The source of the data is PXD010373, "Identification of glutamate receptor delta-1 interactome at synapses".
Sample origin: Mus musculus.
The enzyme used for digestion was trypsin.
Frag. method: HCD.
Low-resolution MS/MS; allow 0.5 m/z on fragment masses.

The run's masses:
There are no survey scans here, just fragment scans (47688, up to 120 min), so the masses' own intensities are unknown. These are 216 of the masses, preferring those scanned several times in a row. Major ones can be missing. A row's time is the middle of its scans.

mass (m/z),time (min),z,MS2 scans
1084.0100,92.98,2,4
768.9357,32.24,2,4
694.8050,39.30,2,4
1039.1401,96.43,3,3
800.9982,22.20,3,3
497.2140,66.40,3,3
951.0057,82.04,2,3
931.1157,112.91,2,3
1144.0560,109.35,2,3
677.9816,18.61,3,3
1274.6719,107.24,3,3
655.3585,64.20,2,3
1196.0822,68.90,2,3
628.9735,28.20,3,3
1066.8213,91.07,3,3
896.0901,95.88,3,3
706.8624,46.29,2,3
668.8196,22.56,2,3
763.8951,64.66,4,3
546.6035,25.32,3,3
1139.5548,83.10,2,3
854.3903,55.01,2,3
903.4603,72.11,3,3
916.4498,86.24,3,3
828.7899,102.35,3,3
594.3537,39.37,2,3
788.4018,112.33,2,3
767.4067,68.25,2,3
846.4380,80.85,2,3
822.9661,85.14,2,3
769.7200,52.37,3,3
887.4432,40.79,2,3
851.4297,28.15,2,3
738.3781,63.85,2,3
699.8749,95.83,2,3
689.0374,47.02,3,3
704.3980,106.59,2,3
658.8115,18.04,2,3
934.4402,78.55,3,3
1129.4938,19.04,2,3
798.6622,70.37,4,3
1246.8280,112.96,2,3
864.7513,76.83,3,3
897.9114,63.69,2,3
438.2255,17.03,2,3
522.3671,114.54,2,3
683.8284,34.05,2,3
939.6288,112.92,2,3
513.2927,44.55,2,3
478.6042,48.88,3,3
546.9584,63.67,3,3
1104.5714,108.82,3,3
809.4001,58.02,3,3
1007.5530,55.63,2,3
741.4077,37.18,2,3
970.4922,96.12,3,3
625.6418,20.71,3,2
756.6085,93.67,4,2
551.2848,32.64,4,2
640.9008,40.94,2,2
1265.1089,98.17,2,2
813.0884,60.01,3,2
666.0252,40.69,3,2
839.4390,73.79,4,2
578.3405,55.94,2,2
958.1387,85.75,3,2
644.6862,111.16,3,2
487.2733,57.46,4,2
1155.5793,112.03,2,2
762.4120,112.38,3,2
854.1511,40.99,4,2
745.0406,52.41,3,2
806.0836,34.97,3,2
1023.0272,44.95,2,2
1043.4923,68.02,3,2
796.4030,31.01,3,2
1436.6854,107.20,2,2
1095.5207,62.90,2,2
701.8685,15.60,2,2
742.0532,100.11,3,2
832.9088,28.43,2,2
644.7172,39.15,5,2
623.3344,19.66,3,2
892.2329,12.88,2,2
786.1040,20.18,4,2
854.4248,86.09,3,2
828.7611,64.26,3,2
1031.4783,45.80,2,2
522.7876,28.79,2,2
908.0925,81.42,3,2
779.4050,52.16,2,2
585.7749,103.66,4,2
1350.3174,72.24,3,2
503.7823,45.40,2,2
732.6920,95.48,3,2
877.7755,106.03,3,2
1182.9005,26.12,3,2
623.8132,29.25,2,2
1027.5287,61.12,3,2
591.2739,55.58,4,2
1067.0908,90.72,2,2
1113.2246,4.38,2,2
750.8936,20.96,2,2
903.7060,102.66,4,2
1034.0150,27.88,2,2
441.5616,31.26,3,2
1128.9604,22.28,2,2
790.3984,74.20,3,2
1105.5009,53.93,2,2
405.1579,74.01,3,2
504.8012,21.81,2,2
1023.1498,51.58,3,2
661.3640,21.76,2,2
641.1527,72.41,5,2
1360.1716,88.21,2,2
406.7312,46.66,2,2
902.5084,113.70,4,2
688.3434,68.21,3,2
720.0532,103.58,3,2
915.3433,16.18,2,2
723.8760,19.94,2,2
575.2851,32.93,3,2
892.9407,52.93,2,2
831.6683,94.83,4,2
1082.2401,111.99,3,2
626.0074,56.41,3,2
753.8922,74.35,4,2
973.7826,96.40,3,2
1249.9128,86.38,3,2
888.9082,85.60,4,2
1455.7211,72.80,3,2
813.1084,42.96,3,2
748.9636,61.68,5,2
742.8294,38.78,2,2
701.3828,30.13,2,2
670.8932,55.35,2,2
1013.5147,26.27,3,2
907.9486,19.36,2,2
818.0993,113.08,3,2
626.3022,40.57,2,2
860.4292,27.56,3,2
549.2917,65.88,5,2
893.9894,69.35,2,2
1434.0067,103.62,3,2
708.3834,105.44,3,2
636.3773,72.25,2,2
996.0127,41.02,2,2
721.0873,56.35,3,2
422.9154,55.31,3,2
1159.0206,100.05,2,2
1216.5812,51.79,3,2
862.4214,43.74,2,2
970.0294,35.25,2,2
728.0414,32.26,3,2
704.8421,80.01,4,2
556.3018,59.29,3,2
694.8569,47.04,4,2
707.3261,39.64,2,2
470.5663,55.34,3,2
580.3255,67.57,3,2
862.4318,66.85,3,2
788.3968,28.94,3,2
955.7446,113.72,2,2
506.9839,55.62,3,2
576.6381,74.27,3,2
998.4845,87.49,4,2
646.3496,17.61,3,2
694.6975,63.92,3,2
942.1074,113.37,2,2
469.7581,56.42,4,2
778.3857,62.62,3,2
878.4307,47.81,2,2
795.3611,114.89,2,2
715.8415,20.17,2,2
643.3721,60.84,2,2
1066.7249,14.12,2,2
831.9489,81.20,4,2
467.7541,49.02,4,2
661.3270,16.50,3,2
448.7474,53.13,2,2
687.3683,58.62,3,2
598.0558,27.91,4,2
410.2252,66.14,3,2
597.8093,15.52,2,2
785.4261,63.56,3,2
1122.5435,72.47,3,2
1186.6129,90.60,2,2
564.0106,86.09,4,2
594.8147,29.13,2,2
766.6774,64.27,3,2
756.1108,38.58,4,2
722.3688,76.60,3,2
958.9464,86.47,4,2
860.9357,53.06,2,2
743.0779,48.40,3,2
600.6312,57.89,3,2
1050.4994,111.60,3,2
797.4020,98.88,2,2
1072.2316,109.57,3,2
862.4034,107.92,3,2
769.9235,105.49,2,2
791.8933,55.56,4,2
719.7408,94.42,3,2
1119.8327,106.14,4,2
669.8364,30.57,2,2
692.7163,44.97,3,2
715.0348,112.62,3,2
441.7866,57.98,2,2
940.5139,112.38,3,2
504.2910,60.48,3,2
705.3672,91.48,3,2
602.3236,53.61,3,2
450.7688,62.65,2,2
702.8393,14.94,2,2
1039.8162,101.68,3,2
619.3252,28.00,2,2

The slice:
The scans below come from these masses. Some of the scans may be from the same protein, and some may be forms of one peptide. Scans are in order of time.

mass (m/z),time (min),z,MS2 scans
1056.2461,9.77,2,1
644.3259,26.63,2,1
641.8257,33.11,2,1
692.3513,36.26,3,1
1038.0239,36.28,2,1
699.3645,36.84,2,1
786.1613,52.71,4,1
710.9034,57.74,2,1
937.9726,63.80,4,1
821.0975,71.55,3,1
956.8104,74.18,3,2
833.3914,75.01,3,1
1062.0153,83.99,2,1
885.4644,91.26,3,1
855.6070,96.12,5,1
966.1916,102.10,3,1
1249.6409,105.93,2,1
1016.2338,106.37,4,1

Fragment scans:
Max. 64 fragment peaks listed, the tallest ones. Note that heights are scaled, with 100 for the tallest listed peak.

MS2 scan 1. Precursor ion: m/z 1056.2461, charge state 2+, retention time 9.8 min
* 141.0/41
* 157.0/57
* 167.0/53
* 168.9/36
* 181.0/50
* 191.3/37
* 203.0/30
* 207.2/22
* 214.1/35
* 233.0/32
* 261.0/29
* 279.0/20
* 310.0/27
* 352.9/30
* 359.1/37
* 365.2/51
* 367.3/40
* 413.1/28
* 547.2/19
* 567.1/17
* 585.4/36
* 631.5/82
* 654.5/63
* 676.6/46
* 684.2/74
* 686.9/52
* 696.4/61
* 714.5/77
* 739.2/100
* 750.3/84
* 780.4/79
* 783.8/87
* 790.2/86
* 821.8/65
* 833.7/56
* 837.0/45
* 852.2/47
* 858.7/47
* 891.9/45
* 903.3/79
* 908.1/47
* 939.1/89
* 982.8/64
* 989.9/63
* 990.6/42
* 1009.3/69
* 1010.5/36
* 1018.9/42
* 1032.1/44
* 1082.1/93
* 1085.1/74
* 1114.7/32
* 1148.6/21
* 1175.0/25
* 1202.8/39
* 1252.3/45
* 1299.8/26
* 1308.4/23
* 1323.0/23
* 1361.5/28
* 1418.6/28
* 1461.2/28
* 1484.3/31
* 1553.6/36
Suggested sequence: unidentified

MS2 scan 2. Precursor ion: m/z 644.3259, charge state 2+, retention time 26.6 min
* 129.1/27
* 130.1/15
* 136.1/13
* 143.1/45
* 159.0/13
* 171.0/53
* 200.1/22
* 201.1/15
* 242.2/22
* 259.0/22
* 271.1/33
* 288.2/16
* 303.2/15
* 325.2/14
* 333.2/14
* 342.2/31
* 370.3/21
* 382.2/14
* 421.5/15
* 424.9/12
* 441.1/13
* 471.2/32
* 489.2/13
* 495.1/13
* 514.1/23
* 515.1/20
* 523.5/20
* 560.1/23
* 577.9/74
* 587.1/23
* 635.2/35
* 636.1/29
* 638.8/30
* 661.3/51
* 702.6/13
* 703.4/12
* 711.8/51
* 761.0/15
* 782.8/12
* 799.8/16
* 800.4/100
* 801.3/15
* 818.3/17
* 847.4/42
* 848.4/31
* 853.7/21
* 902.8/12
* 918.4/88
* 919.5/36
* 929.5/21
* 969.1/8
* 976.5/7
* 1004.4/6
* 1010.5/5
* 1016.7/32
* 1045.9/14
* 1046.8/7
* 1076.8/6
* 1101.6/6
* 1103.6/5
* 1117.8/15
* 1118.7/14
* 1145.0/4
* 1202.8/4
Suggested sequence: AVAQAWTQEQR, probability 99%
From: Teneurin-1 (Tenm1, Q9WTS4)
Peaks accounted for: 143.1 a2, 159.0 W immonium, 171.0 b2, 242.2 b3, 303.2 y2, 342.2 a4, 370.3 b4, 441.1 b5, 635.2 precursor-H2O^2, 661.3 y5, 847.4 y6, 918.4 y7, 919.5 y7 isotope

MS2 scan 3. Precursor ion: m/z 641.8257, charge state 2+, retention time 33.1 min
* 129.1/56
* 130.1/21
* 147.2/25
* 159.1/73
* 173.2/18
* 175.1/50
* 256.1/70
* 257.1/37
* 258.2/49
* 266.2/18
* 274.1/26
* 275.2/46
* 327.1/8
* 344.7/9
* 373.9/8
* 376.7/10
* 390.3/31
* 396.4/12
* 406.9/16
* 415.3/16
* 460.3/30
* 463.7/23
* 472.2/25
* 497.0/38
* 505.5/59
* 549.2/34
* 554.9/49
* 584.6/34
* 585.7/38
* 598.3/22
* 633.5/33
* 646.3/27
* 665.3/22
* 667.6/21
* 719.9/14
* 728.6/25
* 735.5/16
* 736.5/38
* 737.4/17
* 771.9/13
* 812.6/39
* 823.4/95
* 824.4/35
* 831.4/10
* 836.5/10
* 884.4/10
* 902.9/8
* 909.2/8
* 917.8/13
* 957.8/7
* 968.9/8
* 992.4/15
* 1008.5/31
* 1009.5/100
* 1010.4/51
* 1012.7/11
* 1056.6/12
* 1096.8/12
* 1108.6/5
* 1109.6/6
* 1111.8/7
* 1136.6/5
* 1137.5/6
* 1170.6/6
Suggested sequence: SSVWSAFKDQK, probability 99%
From: DnaJ heat shock protein family (Hsp40) member C13 (Dnajc13, D4AFX7)
Peaks accounted for: 129.1 y1-H2O, 147.2 y1, 159.1 W immonium, 175.1 b2, 256.1 b3-H2O, 274.1 b3, 275.2 y2, 390.3 y3, 460.3 b4, 505.5 y8^2, 554.9 y9^2, 598.3 y10^2, 665.3 y5, 736.5 y6, 737.4 y6 isotope, 823.4 y7, 824.4 y7 isotope, 992.4 y8-NH3, 1008.5 b9, 1009.5 y8, 1010.4 y8 isotope, 1136.6 b10

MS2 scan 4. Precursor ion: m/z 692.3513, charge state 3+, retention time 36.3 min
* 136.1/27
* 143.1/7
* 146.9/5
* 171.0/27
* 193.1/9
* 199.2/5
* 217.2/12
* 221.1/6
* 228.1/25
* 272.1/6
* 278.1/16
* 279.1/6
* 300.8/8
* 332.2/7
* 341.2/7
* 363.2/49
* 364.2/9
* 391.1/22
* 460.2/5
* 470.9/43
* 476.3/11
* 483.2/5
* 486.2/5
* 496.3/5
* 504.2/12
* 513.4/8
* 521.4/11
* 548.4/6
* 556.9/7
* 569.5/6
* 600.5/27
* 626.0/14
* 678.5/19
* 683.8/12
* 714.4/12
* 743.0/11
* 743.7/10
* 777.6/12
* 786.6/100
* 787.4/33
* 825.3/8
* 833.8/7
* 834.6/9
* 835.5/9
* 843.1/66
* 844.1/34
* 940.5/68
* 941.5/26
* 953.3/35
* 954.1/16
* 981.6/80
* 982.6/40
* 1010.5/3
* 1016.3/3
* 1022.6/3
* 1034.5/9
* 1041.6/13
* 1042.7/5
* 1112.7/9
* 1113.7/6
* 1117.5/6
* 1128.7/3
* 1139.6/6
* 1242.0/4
Suggested sequence: LGGYLSEDQATPENPTVRK, probability 99%
From: DnaJ heat shock protein family (Hsp40) member C13 (Dnajc13, D4AFX7)
Peaks accounted for: 136.1 Y immonium, 143.1 a2, 146.9 y1, 171.0 b2, 228.1 b3, 300.8 y5^2, 363.2 a4, 391.1 b4, 470.9 y8^2, 476.3 a5, 504.2 b5, 521.4 y9^2, 556.9 y10^2, 600.5 y5, 678.5 y12^2, 714.4 y6, 743.0 y13^2, 786.6 y14^2, 825.3 y7-H2O, 835.5 b8, 843.1 y15^2, 940.5 y8, 941.5 y8 isotope, 953.3 y17^2, 981.6 y18^2, 1016.3 b10-H2O, 1034.5 b10, 1041.6 y9, 1042.7 y9 isotope, 1112.7 y10, 1113.7 y10 isotope, 1117.5 b11-H2O

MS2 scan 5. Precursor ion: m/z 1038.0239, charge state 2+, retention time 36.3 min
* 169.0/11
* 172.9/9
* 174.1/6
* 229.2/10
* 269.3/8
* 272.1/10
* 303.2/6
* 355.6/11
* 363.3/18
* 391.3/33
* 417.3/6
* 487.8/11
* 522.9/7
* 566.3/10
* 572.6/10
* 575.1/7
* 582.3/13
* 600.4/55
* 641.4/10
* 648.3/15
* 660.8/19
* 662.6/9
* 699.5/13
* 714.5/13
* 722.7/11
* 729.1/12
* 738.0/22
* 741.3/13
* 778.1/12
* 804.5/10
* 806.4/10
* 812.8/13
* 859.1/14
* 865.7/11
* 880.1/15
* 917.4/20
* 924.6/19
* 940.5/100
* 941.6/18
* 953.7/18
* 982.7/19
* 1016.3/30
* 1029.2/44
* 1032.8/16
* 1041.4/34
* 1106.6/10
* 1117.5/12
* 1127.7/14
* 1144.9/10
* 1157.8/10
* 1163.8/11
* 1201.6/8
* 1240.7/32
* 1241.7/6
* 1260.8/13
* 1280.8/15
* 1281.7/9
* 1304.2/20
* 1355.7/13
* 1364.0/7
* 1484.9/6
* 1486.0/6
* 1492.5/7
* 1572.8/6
Same neutral mass as scan 4, in a different charge state and at about the same time. Shared peaks include that scan's b4, y5, y6, y8 and y9.
Suggested sequence: LGGYLSEDQATPENPTVRK, probability 99%
From: DnaJ heat shock protein family (Hsp40) member C13 (Dnajc13, D4AFX7)
Peaks accounted for: 303.2 y2, 363.3 a4, 391.3 b4, 582.3 y5-H2O, 600.4 y5, 714.5 y6, 924.6 y16^2, 940.5 y8, 941.6 y8 isotope, 1016.3 b10-H2O, 1029.2 precursor-H2O^2, 1041.4 y9, 1117.5 b11-H2O, 1240.7 y11, 1241.7 y11 isotope, 1355.7 y12, 1484.9 y13, 1486.0 y13 isotope, 1572.8 b15

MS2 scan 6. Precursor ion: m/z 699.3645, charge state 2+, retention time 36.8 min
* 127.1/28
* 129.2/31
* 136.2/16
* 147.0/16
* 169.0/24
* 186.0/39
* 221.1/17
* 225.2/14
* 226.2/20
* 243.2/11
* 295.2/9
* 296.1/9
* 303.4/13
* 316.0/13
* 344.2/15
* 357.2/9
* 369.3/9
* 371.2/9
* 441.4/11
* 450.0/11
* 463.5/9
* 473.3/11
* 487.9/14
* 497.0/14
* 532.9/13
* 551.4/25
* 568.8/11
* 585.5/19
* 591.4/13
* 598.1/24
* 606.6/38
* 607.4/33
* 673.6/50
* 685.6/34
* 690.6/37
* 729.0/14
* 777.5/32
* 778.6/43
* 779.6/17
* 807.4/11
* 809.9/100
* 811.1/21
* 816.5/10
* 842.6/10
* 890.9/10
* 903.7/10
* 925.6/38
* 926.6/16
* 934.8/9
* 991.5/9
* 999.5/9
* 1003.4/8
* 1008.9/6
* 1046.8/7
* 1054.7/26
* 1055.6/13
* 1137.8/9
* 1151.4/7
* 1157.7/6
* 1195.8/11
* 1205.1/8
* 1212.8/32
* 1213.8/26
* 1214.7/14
Suggested sequence: GQGTEFNLTFRK, probability 99%
From: DnaJ heat shock protein family (Hsp40) member C13 (Dnajc13, D4AFX7)
Peaks accounted for: 129.2 y1-H2O, 147.0 y1, 169.0 b2-NH3, 186.0 b2, 225.2 b3-H2O, 226.2 b3-NH3, 243.2 b3, 303.4 y2, 344.2 b4, 463.5 y7^2, 473.3 b5, 551.4 y4, 606.6 y10^2, 690.6 precursor-H2O^2, 778.6 y6, 779.6 y6 isotope, 925.6 y7, 926.6 y7 isotope, 1054.7 y8, 1055.6 y8 isotope, 1212.8 y10, 1213.8 y10 isotope

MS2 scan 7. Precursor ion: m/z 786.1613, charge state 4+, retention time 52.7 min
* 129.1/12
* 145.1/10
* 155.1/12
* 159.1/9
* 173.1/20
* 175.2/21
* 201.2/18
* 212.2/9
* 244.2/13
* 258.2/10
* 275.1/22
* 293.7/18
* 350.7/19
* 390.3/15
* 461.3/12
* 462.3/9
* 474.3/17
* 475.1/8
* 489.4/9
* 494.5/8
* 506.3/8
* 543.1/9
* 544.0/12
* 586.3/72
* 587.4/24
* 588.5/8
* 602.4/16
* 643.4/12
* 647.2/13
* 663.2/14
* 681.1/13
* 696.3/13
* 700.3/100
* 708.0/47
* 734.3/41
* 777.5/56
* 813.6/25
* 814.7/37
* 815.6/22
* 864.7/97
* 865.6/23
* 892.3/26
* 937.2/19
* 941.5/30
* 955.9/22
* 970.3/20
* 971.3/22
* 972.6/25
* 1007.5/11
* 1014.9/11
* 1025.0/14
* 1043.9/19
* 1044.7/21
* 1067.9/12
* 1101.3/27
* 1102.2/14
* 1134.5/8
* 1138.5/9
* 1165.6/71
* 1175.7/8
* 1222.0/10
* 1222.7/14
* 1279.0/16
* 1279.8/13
Suggested sequence: HHWSDAKKPVVLEVTPGGFDQINPVTNR, probability 99%
From: DnaJ heat shock protein family (Hsp40) member C13 (Dnajc13, D4AFX7)
Peaks accounted for: 145.1 y2^2, 159.1 W immonium, 175.2 y1, 275.1 b2, 293.7 y5^2, 350.7 y6^2, 390.3 y3, 461.3 b3, 489.4 y4, 543.1 b14^3, 586.3 y5, 587.4 y5 isotope, 602.4 y10^2, 643.4 b11^2, 647.2 b18^3, 663.2 b5, 696.3 b19^3, 700.3 y6, 708.0 y13^2, 734.3 b6, 777.5 b21^3, 813.6 y7, 864.7 b15^2, 941.5 y8 or b17^2, 972.6 b8-H2O, 1043.9 b19^2, 1101.3 b20^2, 1222.0 b22^2, 1279.0 b23^2

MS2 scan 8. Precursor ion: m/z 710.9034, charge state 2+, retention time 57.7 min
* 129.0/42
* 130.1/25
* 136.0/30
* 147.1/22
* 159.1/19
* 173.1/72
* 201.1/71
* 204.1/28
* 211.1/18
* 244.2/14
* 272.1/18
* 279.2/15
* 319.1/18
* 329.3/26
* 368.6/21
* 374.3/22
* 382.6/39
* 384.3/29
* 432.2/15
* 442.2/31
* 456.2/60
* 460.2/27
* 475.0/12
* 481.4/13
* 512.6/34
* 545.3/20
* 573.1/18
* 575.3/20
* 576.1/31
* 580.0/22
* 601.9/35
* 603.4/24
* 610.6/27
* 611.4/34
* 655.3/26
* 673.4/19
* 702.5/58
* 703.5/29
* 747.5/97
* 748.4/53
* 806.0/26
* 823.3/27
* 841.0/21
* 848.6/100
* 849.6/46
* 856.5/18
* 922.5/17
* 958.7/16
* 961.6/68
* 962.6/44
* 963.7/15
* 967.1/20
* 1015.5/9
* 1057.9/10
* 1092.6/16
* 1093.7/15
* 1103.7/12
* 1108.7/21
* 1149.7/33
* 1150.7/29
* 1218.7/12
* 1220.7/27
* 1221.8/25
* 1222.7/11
Suggested sequence: SLAGMLTPYIARK, probability 99%
From: DnaJ heat shock protein family (Hsp40) member C13 (Dnajc13, D4AFX7)
Peaks accounted for: 136.0 Y immonium, 147.1 y1, 173.1 a2, 201.1 b2, 244.2 a3, 272.1 b3, 329.3 b4, 374.3 y3, 432.2 a5, 442.2 b5-H2O, 460.2 b5, 481.4 y8^2, 545.3 a6, 575.3 y10^2, 747.5 y6, 748.4 y6 isotope, 848.6 y7, 849.6 y7 isotope, 961.6 y8, 962.6 y8 isotope, 1092.6 y9, 1149.7 y10, 1150.7 y10 isotope, 1220.7 y11, 1221.8 y11 isotope

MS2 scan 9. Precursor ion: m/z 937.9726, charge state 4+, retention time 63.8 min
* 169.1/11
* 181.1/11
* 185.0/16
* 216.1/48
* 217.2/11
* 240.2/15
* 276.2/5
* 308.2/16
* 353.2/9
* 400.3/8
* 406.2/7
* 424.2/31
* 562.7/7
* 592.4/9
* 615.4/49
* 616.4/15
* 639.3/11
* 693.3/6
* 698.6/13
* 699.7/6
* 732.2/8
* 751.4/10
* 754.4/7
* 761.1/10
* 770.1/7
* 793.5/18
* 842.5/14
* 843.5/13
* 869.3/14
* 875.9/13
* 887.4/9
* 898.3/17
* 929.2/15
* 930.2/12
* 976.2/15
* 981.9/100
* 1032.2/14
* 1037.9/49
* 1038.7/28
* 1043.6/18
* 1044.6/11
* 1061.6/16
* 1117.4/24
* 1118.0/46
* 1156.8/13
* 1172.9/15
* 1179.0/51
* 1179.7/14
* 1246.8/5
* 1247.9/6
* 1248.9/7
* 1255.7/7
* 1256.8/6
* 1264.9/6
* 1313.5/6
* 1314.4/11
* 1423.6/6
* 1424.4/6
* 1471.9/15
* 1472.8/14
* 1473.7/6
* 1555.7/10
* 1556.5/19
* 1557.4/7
Suggested sequence: SQPSPAAPAPPTSTQDSVHLHNSWVLNSNIPLETR, probability 90%
From: Teneurin-1 (Tenm1, Q9WTS4)
Peaks accounted for: 216.1 b2, 276.2 y2, 308.2 y5^2, 400.3 b4, 615.4 y5, 616.4 y5 isotope, 639.3 b7, 770.1 b23^3, 842.5 y7, 887.4 b10-NH3, 929.2 b19^2, 981.9 y26^3, 1037.9 y28^3, 1043.6 y9, 1044.6 y9 isotope, 1061.6 y29^3, 1117.4 y31^3, 1156.8 y10, 1179.0 y33^3, 1247.9 b24^2, 1255.7 y11, 1256.8 y11 isotope, 1471.9 y26^2, 1555.7 y28^2

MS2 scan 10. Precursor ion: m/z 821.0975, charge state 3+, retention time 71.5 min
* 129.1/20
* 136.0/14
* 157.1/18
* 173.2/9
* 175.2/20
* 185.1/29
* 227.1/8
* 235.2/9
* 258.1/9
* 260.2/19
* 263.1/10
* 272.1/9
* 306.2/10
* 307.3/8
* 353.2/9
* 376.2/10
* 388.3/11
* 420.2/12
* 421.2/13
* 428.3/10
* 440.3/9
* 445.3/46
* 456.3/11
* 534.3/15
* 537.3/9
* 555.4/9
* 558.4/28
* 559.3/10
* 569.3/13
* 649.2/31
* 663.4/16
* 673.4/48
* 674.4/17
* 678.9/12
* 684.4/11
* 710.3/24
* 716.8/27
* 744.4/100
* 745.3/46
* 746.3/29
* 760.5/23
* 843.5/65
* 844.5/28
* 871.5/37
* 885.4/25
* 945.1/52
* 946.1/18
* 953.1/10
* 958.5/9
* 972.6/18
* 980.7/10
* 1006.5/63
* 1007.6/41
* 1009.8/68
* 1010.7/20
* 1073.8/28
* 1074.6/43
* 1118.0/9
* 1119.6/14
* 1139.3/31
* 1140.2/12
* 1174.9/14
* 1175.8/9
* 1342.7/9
Suggested sequence: MKAPSSLAVSPDGTLYVADLGNVR, probability 99%
From: Teneurin-1 (Tenm1, Q9WTS4)
Peaks accounted for: 136.0 Y immonium, 157.1 y1-H2O, 175.2 y1, 258.1 b5^2, 260.2 b2, 388.3 y3, 428.3 b4, 445.3 y4, 558.4 y5, 559.3 y5 isotope, 673.4 y6, 674.4 y6 isotope, 744.4 y7, 745.3 y7 isotope, 843.5 y8, 844.5 y8 isotope, 885.4 b9, 972.6 b10, 1006.5 y9, 1007.6 y9 isotope, 1119.6 y10, 1342.7 b14

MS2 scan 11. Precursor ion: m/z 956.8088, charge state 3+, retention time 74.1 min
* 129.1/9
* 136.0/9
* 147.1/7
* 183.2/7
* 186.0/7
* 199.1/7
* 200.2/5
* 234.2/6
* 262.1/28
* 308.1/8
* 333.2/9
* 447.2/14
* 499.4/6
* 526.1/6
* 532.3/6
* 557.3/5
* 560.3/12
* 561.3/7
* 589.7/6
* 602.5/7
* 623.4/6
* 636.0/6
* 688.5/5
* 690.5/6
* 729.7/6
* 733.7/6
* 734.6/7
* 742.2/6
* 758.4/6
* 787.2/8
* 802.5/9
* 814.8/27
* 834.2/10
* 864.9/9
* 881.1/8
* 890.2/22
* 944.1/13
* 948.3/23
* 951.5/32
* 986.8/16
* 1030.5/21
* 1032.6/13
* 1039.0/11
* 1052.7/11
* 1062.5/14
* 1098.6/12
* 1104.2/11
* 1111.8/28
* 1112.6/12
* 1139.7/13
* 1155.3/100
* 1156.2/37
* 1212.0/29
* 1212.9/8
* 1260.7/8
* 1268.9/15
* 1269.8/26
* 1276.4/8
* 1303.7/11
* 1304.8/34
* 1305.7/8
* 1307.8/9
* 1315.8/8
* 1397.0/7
Suggested sequence: FNANISYSGVLHAVTQDGLFSENKEK, probability 90%
From: DnaJ heat shock protein family (Hsp40) member C13 (Dnajc13, D4AFX7)
Peaks accounted for: 129.1 y1-H2O, 136.0 Y immonium, 147.1 y1, 234.2 a2, 262.1 b2, 333.2 b3, 447.2 b4, 532.3 a5, 560.3 b5, 734.6 y6, 986.8 y18^2, 1030.5 y19^2, 1111.8 y20^2 or b21^2, 1155.3 y21^2, 1212.0 y22^2, 1268.9 y23^2, 1303.7 b12

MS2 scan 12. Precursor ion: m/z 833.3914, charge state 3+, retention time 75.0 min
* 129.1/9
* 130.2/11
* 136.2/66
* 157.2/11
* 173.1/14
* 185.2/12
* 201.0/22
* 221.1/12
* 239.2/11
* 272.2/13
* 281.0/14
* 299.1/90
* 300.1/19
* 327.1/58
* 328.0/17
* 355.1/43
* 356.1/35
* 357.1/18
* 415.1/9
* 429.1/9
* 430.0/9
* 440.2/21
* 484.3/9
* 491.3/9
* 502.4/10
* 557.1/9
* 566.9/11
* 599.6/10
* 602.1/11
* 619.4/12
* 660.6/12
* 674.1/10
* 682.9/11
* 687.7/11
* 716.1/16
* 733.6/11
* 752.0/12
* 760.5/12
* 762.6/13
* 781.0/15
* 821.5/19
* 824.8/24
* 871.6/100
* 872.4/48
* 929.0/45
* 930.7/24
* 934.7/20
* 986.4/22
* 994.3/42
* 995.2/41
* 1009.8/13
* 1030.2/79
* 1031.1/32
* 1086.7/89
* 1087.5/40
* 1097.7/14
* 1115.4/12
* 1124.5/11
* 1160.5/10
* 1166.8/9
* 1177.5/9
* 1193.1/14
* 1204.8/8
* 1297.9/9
Suggested sequence: YYLAMDPMSESLYLSDTNTRK, probability 99%
From: Teneurin-1 (Tenm1, Q9WTS4)
Peaks accounted for: 129.1 y1-H2O, 130.2 y1-NH3, 136.2 Y immonium, 299.1 a2, 327.1 b2, 440.2 b3, 619.4 y5, 821.5 y7, 871.6 y15^2, 929.0 y16^2, 934.7 y8, 994.3 y17^2, 1030.2 y18^2, 1086.7 y19^2, 1097.7 y9, 1297.9 y11

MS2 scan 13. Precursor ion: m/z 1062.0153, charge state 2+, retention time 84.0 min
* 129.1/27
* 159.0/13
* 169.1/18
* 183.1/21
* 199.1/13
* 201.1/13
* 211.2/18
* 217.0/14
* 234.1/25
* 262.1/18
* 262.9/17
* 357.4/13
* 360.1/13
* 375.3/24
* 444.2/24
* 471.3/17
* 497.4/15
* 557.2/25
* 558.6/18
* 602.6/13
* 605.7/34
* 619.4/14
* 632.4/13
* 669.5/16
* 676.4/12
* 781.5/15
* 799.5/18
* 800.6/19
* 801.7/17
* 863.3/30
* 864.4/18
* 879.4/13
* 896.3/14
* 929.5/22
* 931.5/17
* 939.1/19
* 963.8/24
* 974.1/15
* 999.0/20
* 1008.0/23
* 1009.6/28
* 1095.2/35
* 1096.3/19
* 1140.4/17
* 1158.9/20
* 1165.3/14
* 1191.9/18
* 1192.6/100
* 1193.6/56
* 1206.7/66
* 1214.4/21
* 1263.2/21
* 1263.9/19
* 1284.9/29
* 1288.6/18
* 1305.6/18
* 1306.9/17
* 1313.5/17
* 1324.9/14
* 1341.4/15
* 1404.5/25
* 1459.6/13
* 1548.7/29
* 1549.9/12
Suggested sequence: NFISLDQLPMTPQYNEGR, probability 90%
From: Teneurin-1 (Tenm1, Q9WTS4)
Peaks accounted for: 234.1 a2, 262.1 b2, 357.4 b3-H2O, 375.3 b3, 444.2 b4-H2O, 557.2 b5-H2O, 863.3 y7, 864.4 y7 isotope, 931.5 b8, 1095.2 y9, 1096.3 y9 isotope, 1192.6 y10, 1193.6 y10 isotope, 1288.6 y11-NH3, 1305.6 y11, 1548.7 y13, 1549.9 y13 isotope

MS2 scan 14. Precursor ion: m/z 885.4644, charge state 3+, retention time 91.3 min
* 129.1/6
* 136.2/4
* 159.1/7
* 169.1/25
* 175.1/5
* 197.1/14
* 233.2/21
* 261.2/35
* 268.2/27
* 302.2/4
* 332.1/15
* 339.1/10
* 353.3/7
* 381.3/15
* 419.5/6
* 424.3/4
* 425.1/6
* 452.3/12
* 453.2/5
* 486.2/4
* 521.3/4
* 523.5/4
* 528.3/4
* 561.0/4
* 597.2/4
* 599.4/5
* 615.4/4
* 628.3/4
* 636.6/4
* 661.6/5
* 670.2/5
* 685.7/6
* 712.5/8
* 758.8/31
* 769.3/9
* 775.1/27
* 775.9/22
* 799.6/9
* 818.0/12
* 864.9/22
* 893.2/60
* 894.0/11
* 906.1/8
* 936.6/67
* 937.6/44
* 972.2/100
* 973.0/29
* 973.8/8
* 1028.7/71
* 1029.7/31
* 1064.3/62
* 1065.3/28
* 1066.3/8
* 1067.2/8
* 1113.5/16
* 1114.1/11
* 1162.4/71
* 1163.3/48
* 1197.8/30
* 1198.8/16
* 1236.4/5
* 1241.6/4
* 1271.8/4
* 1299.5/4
Suggested sequence: LFAPVALASGPDGSVYVGDFNFVRR, probability 99%
From: Teneurin-1 (Tenm1, Q9WTS4)
Peaks accounted for: 136.2 Y immonium, 175.1 y1, 233.2 a2, 261.2 b2, 332.1 b3, 528.3 b5, 599.4 b6, 712.5 b7, 758.8 y13^2, 775.1 y22^3, 893.2 y16^2, 936.6 y17^2, 972.2 y18^2, 1028.7 y19^2, 1064.3 y20^2, 1113.5 y21^2 or b22^2, 1162.4 y22^2, 1197.8 y23^2

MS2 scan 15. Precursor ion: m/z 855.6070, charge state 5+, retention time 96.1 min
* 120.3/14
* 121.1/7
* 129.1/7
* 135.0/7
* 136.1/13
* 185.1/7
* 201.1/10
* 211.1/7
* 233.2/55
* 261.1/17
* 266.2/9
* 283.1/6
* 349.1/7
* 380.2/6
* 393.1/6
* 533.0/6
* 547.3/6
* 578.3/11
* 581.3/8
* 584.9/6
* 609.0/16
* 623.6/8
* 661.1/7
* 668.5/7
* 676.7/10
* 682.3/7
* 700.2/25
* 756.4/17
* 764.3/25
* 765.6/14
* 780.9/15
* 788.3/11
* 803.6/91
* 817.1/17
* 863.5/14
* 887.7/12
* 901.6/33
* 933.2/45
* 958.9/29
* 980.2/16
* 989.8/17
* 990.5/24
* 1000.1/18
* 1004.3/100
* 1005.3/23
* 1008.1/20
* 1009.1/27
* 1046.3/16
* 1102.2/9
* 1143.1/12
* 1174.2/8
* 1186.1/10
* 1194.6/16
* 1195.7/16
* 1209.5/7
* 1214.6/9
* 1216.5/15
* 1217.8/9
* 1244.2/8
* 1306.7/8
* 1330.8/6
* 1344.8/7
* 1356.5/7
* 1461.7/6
Suggested sequence: FLPSVFMDAMRDNPEAAVHIFEGTHENPELIWNDSSR picked at isotope +2, probability 85%
From: DnaJ heat shock protein family (Hsp40) member C13 (Dnajc13, D4AFX7)
Peaks accounted for: 233.2 a2, 261.1 b2, 349.1 y3, 578.3 y5, 609.0 y10^2, 764.3 y6, 990.5 y8, 1186.1 b21-H2O^2, 1194.6 y31^3, 1216.5 y10

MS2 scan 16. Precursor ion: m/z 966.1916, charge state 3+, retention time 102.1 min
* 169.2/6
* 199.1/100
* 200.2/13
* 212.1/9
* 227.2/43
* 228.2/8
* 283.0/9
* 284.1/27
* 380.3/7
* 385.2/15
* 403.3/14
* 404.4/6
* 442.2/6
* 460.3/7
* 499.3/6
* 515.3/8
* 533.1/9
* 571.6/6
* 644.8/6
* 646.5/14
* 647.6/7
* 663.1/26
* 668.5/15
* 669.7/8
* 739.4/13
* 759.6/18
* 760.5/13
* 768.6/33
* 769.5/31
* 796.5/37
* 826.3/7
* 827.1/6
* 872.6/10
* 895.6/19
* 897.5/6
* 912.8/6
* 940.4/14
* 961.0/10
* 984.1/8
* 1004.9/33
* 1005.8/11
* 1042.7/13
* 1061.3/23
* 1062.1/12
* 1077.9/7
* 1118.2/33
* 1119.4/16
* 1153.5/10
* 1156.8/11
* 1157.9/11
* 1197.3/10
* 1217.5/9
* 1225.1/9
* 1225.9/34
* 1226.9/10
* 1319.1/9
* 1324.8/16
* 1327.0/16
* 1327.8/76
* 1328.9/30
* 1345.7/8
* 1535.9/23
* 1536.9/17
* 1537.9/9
Suggested sequence: no reliable match

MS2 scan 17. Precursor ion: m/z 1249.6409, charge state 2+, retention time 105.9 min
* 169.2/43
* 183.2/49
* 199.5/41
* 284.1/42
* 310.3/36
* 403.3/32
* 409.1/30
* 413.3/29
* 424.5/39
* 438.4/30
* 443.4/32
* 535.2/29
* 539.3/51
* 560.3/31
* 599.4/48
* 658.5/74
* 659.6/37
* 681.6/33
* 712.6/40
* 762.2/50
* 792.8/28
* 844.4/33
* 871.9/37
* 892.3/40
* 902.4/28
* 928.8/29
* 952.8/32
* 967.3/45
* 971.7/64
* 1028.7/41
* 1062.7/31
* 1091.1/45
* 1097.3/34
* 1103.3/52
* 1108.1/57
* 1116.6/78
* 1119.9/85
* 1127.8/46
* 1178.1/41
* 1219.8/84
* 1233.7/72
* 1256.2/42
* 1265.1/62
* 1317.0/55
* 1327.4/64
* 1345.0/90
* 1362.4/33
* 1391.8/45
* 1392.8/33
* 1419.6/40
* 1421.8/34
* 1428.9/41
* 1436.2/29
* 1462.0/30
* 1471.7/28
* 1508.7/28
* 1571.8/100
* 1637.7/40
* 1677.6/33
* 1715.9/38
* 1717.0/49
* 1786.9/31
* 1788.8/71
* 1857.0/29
Relative to scan 14, this peptide measures about 156.10 Da lighter. Shared peaks include that scan's b6 and b7. Shifted by that mass, divided by the ion's charge: that scan's y23^2 to 1119.9 (y22^2 here).
Suggested sequence: LFAPVALASGPDGSVYVGDFNFVR, probability 90%
From: Teneurin-1 (Tenm1, Q9WTS4)
Peaks accounted for: 403.3 y3-H2O, 535.2 y4, 599.4 b6, 712.6 b7, 1116.6 y9, 1119.9 y22^2, 1571.8 y14, 1715.9 y16, 1717.0 y16 isotope, 1786.9 y17

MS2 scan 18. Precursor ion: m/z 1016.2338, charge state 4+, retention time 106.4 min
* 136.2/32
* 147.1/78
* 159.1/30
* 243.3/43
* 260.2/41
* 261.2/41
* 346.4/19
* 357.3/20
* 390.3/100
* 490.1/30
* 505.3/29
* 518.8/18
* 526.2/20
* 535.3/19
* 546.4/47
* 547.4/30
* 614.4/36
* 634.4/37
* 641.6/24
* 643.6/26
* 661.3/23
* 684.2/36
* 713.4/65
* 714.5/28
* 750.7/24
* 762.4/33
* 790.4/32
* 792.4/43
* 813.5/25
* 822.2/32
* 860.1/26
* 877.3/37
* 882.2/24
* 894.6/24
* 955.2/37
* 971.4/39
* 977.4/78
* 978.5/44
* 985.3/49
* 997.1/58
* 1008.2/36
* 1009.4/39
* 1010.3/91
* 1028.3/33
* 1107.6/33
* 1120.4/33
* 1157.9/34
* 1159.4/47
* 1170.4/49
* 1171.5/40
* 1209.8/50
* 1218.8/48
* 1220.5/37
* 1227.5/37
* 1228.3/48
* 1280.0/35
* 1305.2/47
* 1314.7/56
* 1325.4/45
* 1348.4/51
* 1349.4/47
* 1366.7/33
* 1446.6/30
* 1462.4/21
Suggested sequence: MLNSNTESPYLMWNNSTRAELLEFLESQQENMIK picked at isotope +1, probability 85%
From: DnaJ heat shock protein family (Hsp40) member C13 (Dnajc13, D4AFX7)
Peaks accounted for: 136.2 Y immonium, 147.1 y1, 159.1 W immonium, 260.2 y2, 505.3 y4, 634.4 y5, 661.3 b6, 762.4 y6, 790.4 b7, 877.3 b8, 977.4 y8, 978.5 y8 isotope, 1170.4 b20^2, 1227.5 b21^2, 1348.4 b23^2, 1366.7 y11

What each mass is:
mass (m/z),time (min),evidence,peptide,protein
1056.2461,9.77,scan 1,no label,-
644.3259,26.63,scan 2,AVAQAWTQEQR,Tenm1
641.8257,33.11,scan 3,SSVWSAFKDQK,Dnajc13
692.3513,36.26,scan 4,LGGYLSEDQATPENPTVRK,Dnajc13
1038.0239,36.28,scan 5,LGGYLSEDQATPENPTVRK,Dnajc13
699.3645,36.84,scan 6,GQGTEFNLTFRK,Dnajc13
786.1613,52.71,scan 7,HHWSDAKKPVVLEVTPGGFDQINPVTNR,Dnajc13
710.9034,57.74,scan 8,SLAGMLTPYIARK,Dnajc13
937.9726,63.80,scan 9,SQPSPAAPAPPTSTQDSVHLHNSWVLNSNIPLETR,Tenm1
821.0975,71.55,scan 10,MKAPSSLAVSPDGTLYVADLGNVR,Tenm1
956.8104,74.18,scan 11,FNANISYSGVLHAVTQDGLFSENKEK,Dnajc13
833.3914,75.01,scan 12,YYLAMDPMSESLYLSDTNTRK,Tenm1
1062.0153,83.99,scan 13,NFISLDQLPMTPQYNEGR,Tenm1
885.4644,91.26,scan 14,LFAPVALASGPDGSVYVGDFNFVRR,Tenm1
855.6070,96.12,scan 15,FLPSVFMDAMRDNPEAAVHIFEGTHENPELIWNDSSR picked at isotope +2,Dnajc13
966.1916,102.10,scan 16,no label,-
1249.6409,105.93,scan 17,LFAPVALASGPDGSVYVGDFNFVR,Tenm1
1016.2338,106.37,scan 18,MLNSNTESPYLMWNNSTRAELLEFLESQQENMIK picked at isotope +1,Dnajc13

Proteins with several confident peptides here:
- Scans 2, 9, 10, 12, 13, 14 and 17: 7 peptides of Teneurin-1 (Tenm1, Q9WTS4). These scans cover residues 225-259, 1193-1217, 1245-1265, 1500-1523, 2494-2511 and 2660-2670 of its 2731 residues.
- Scans 3, 4, 5, 6, 7, 8, 11, 15 and 18: 8 peptides of DnaJ heat shock protein family (Hsp40) member C13 (Dnajc13, D4AFX7). These scans cover residues 63-74, 119-146, 377-402, 1594-1625, 1637-1670, 1904-1940 and 2188-2198 of its 2248 residues.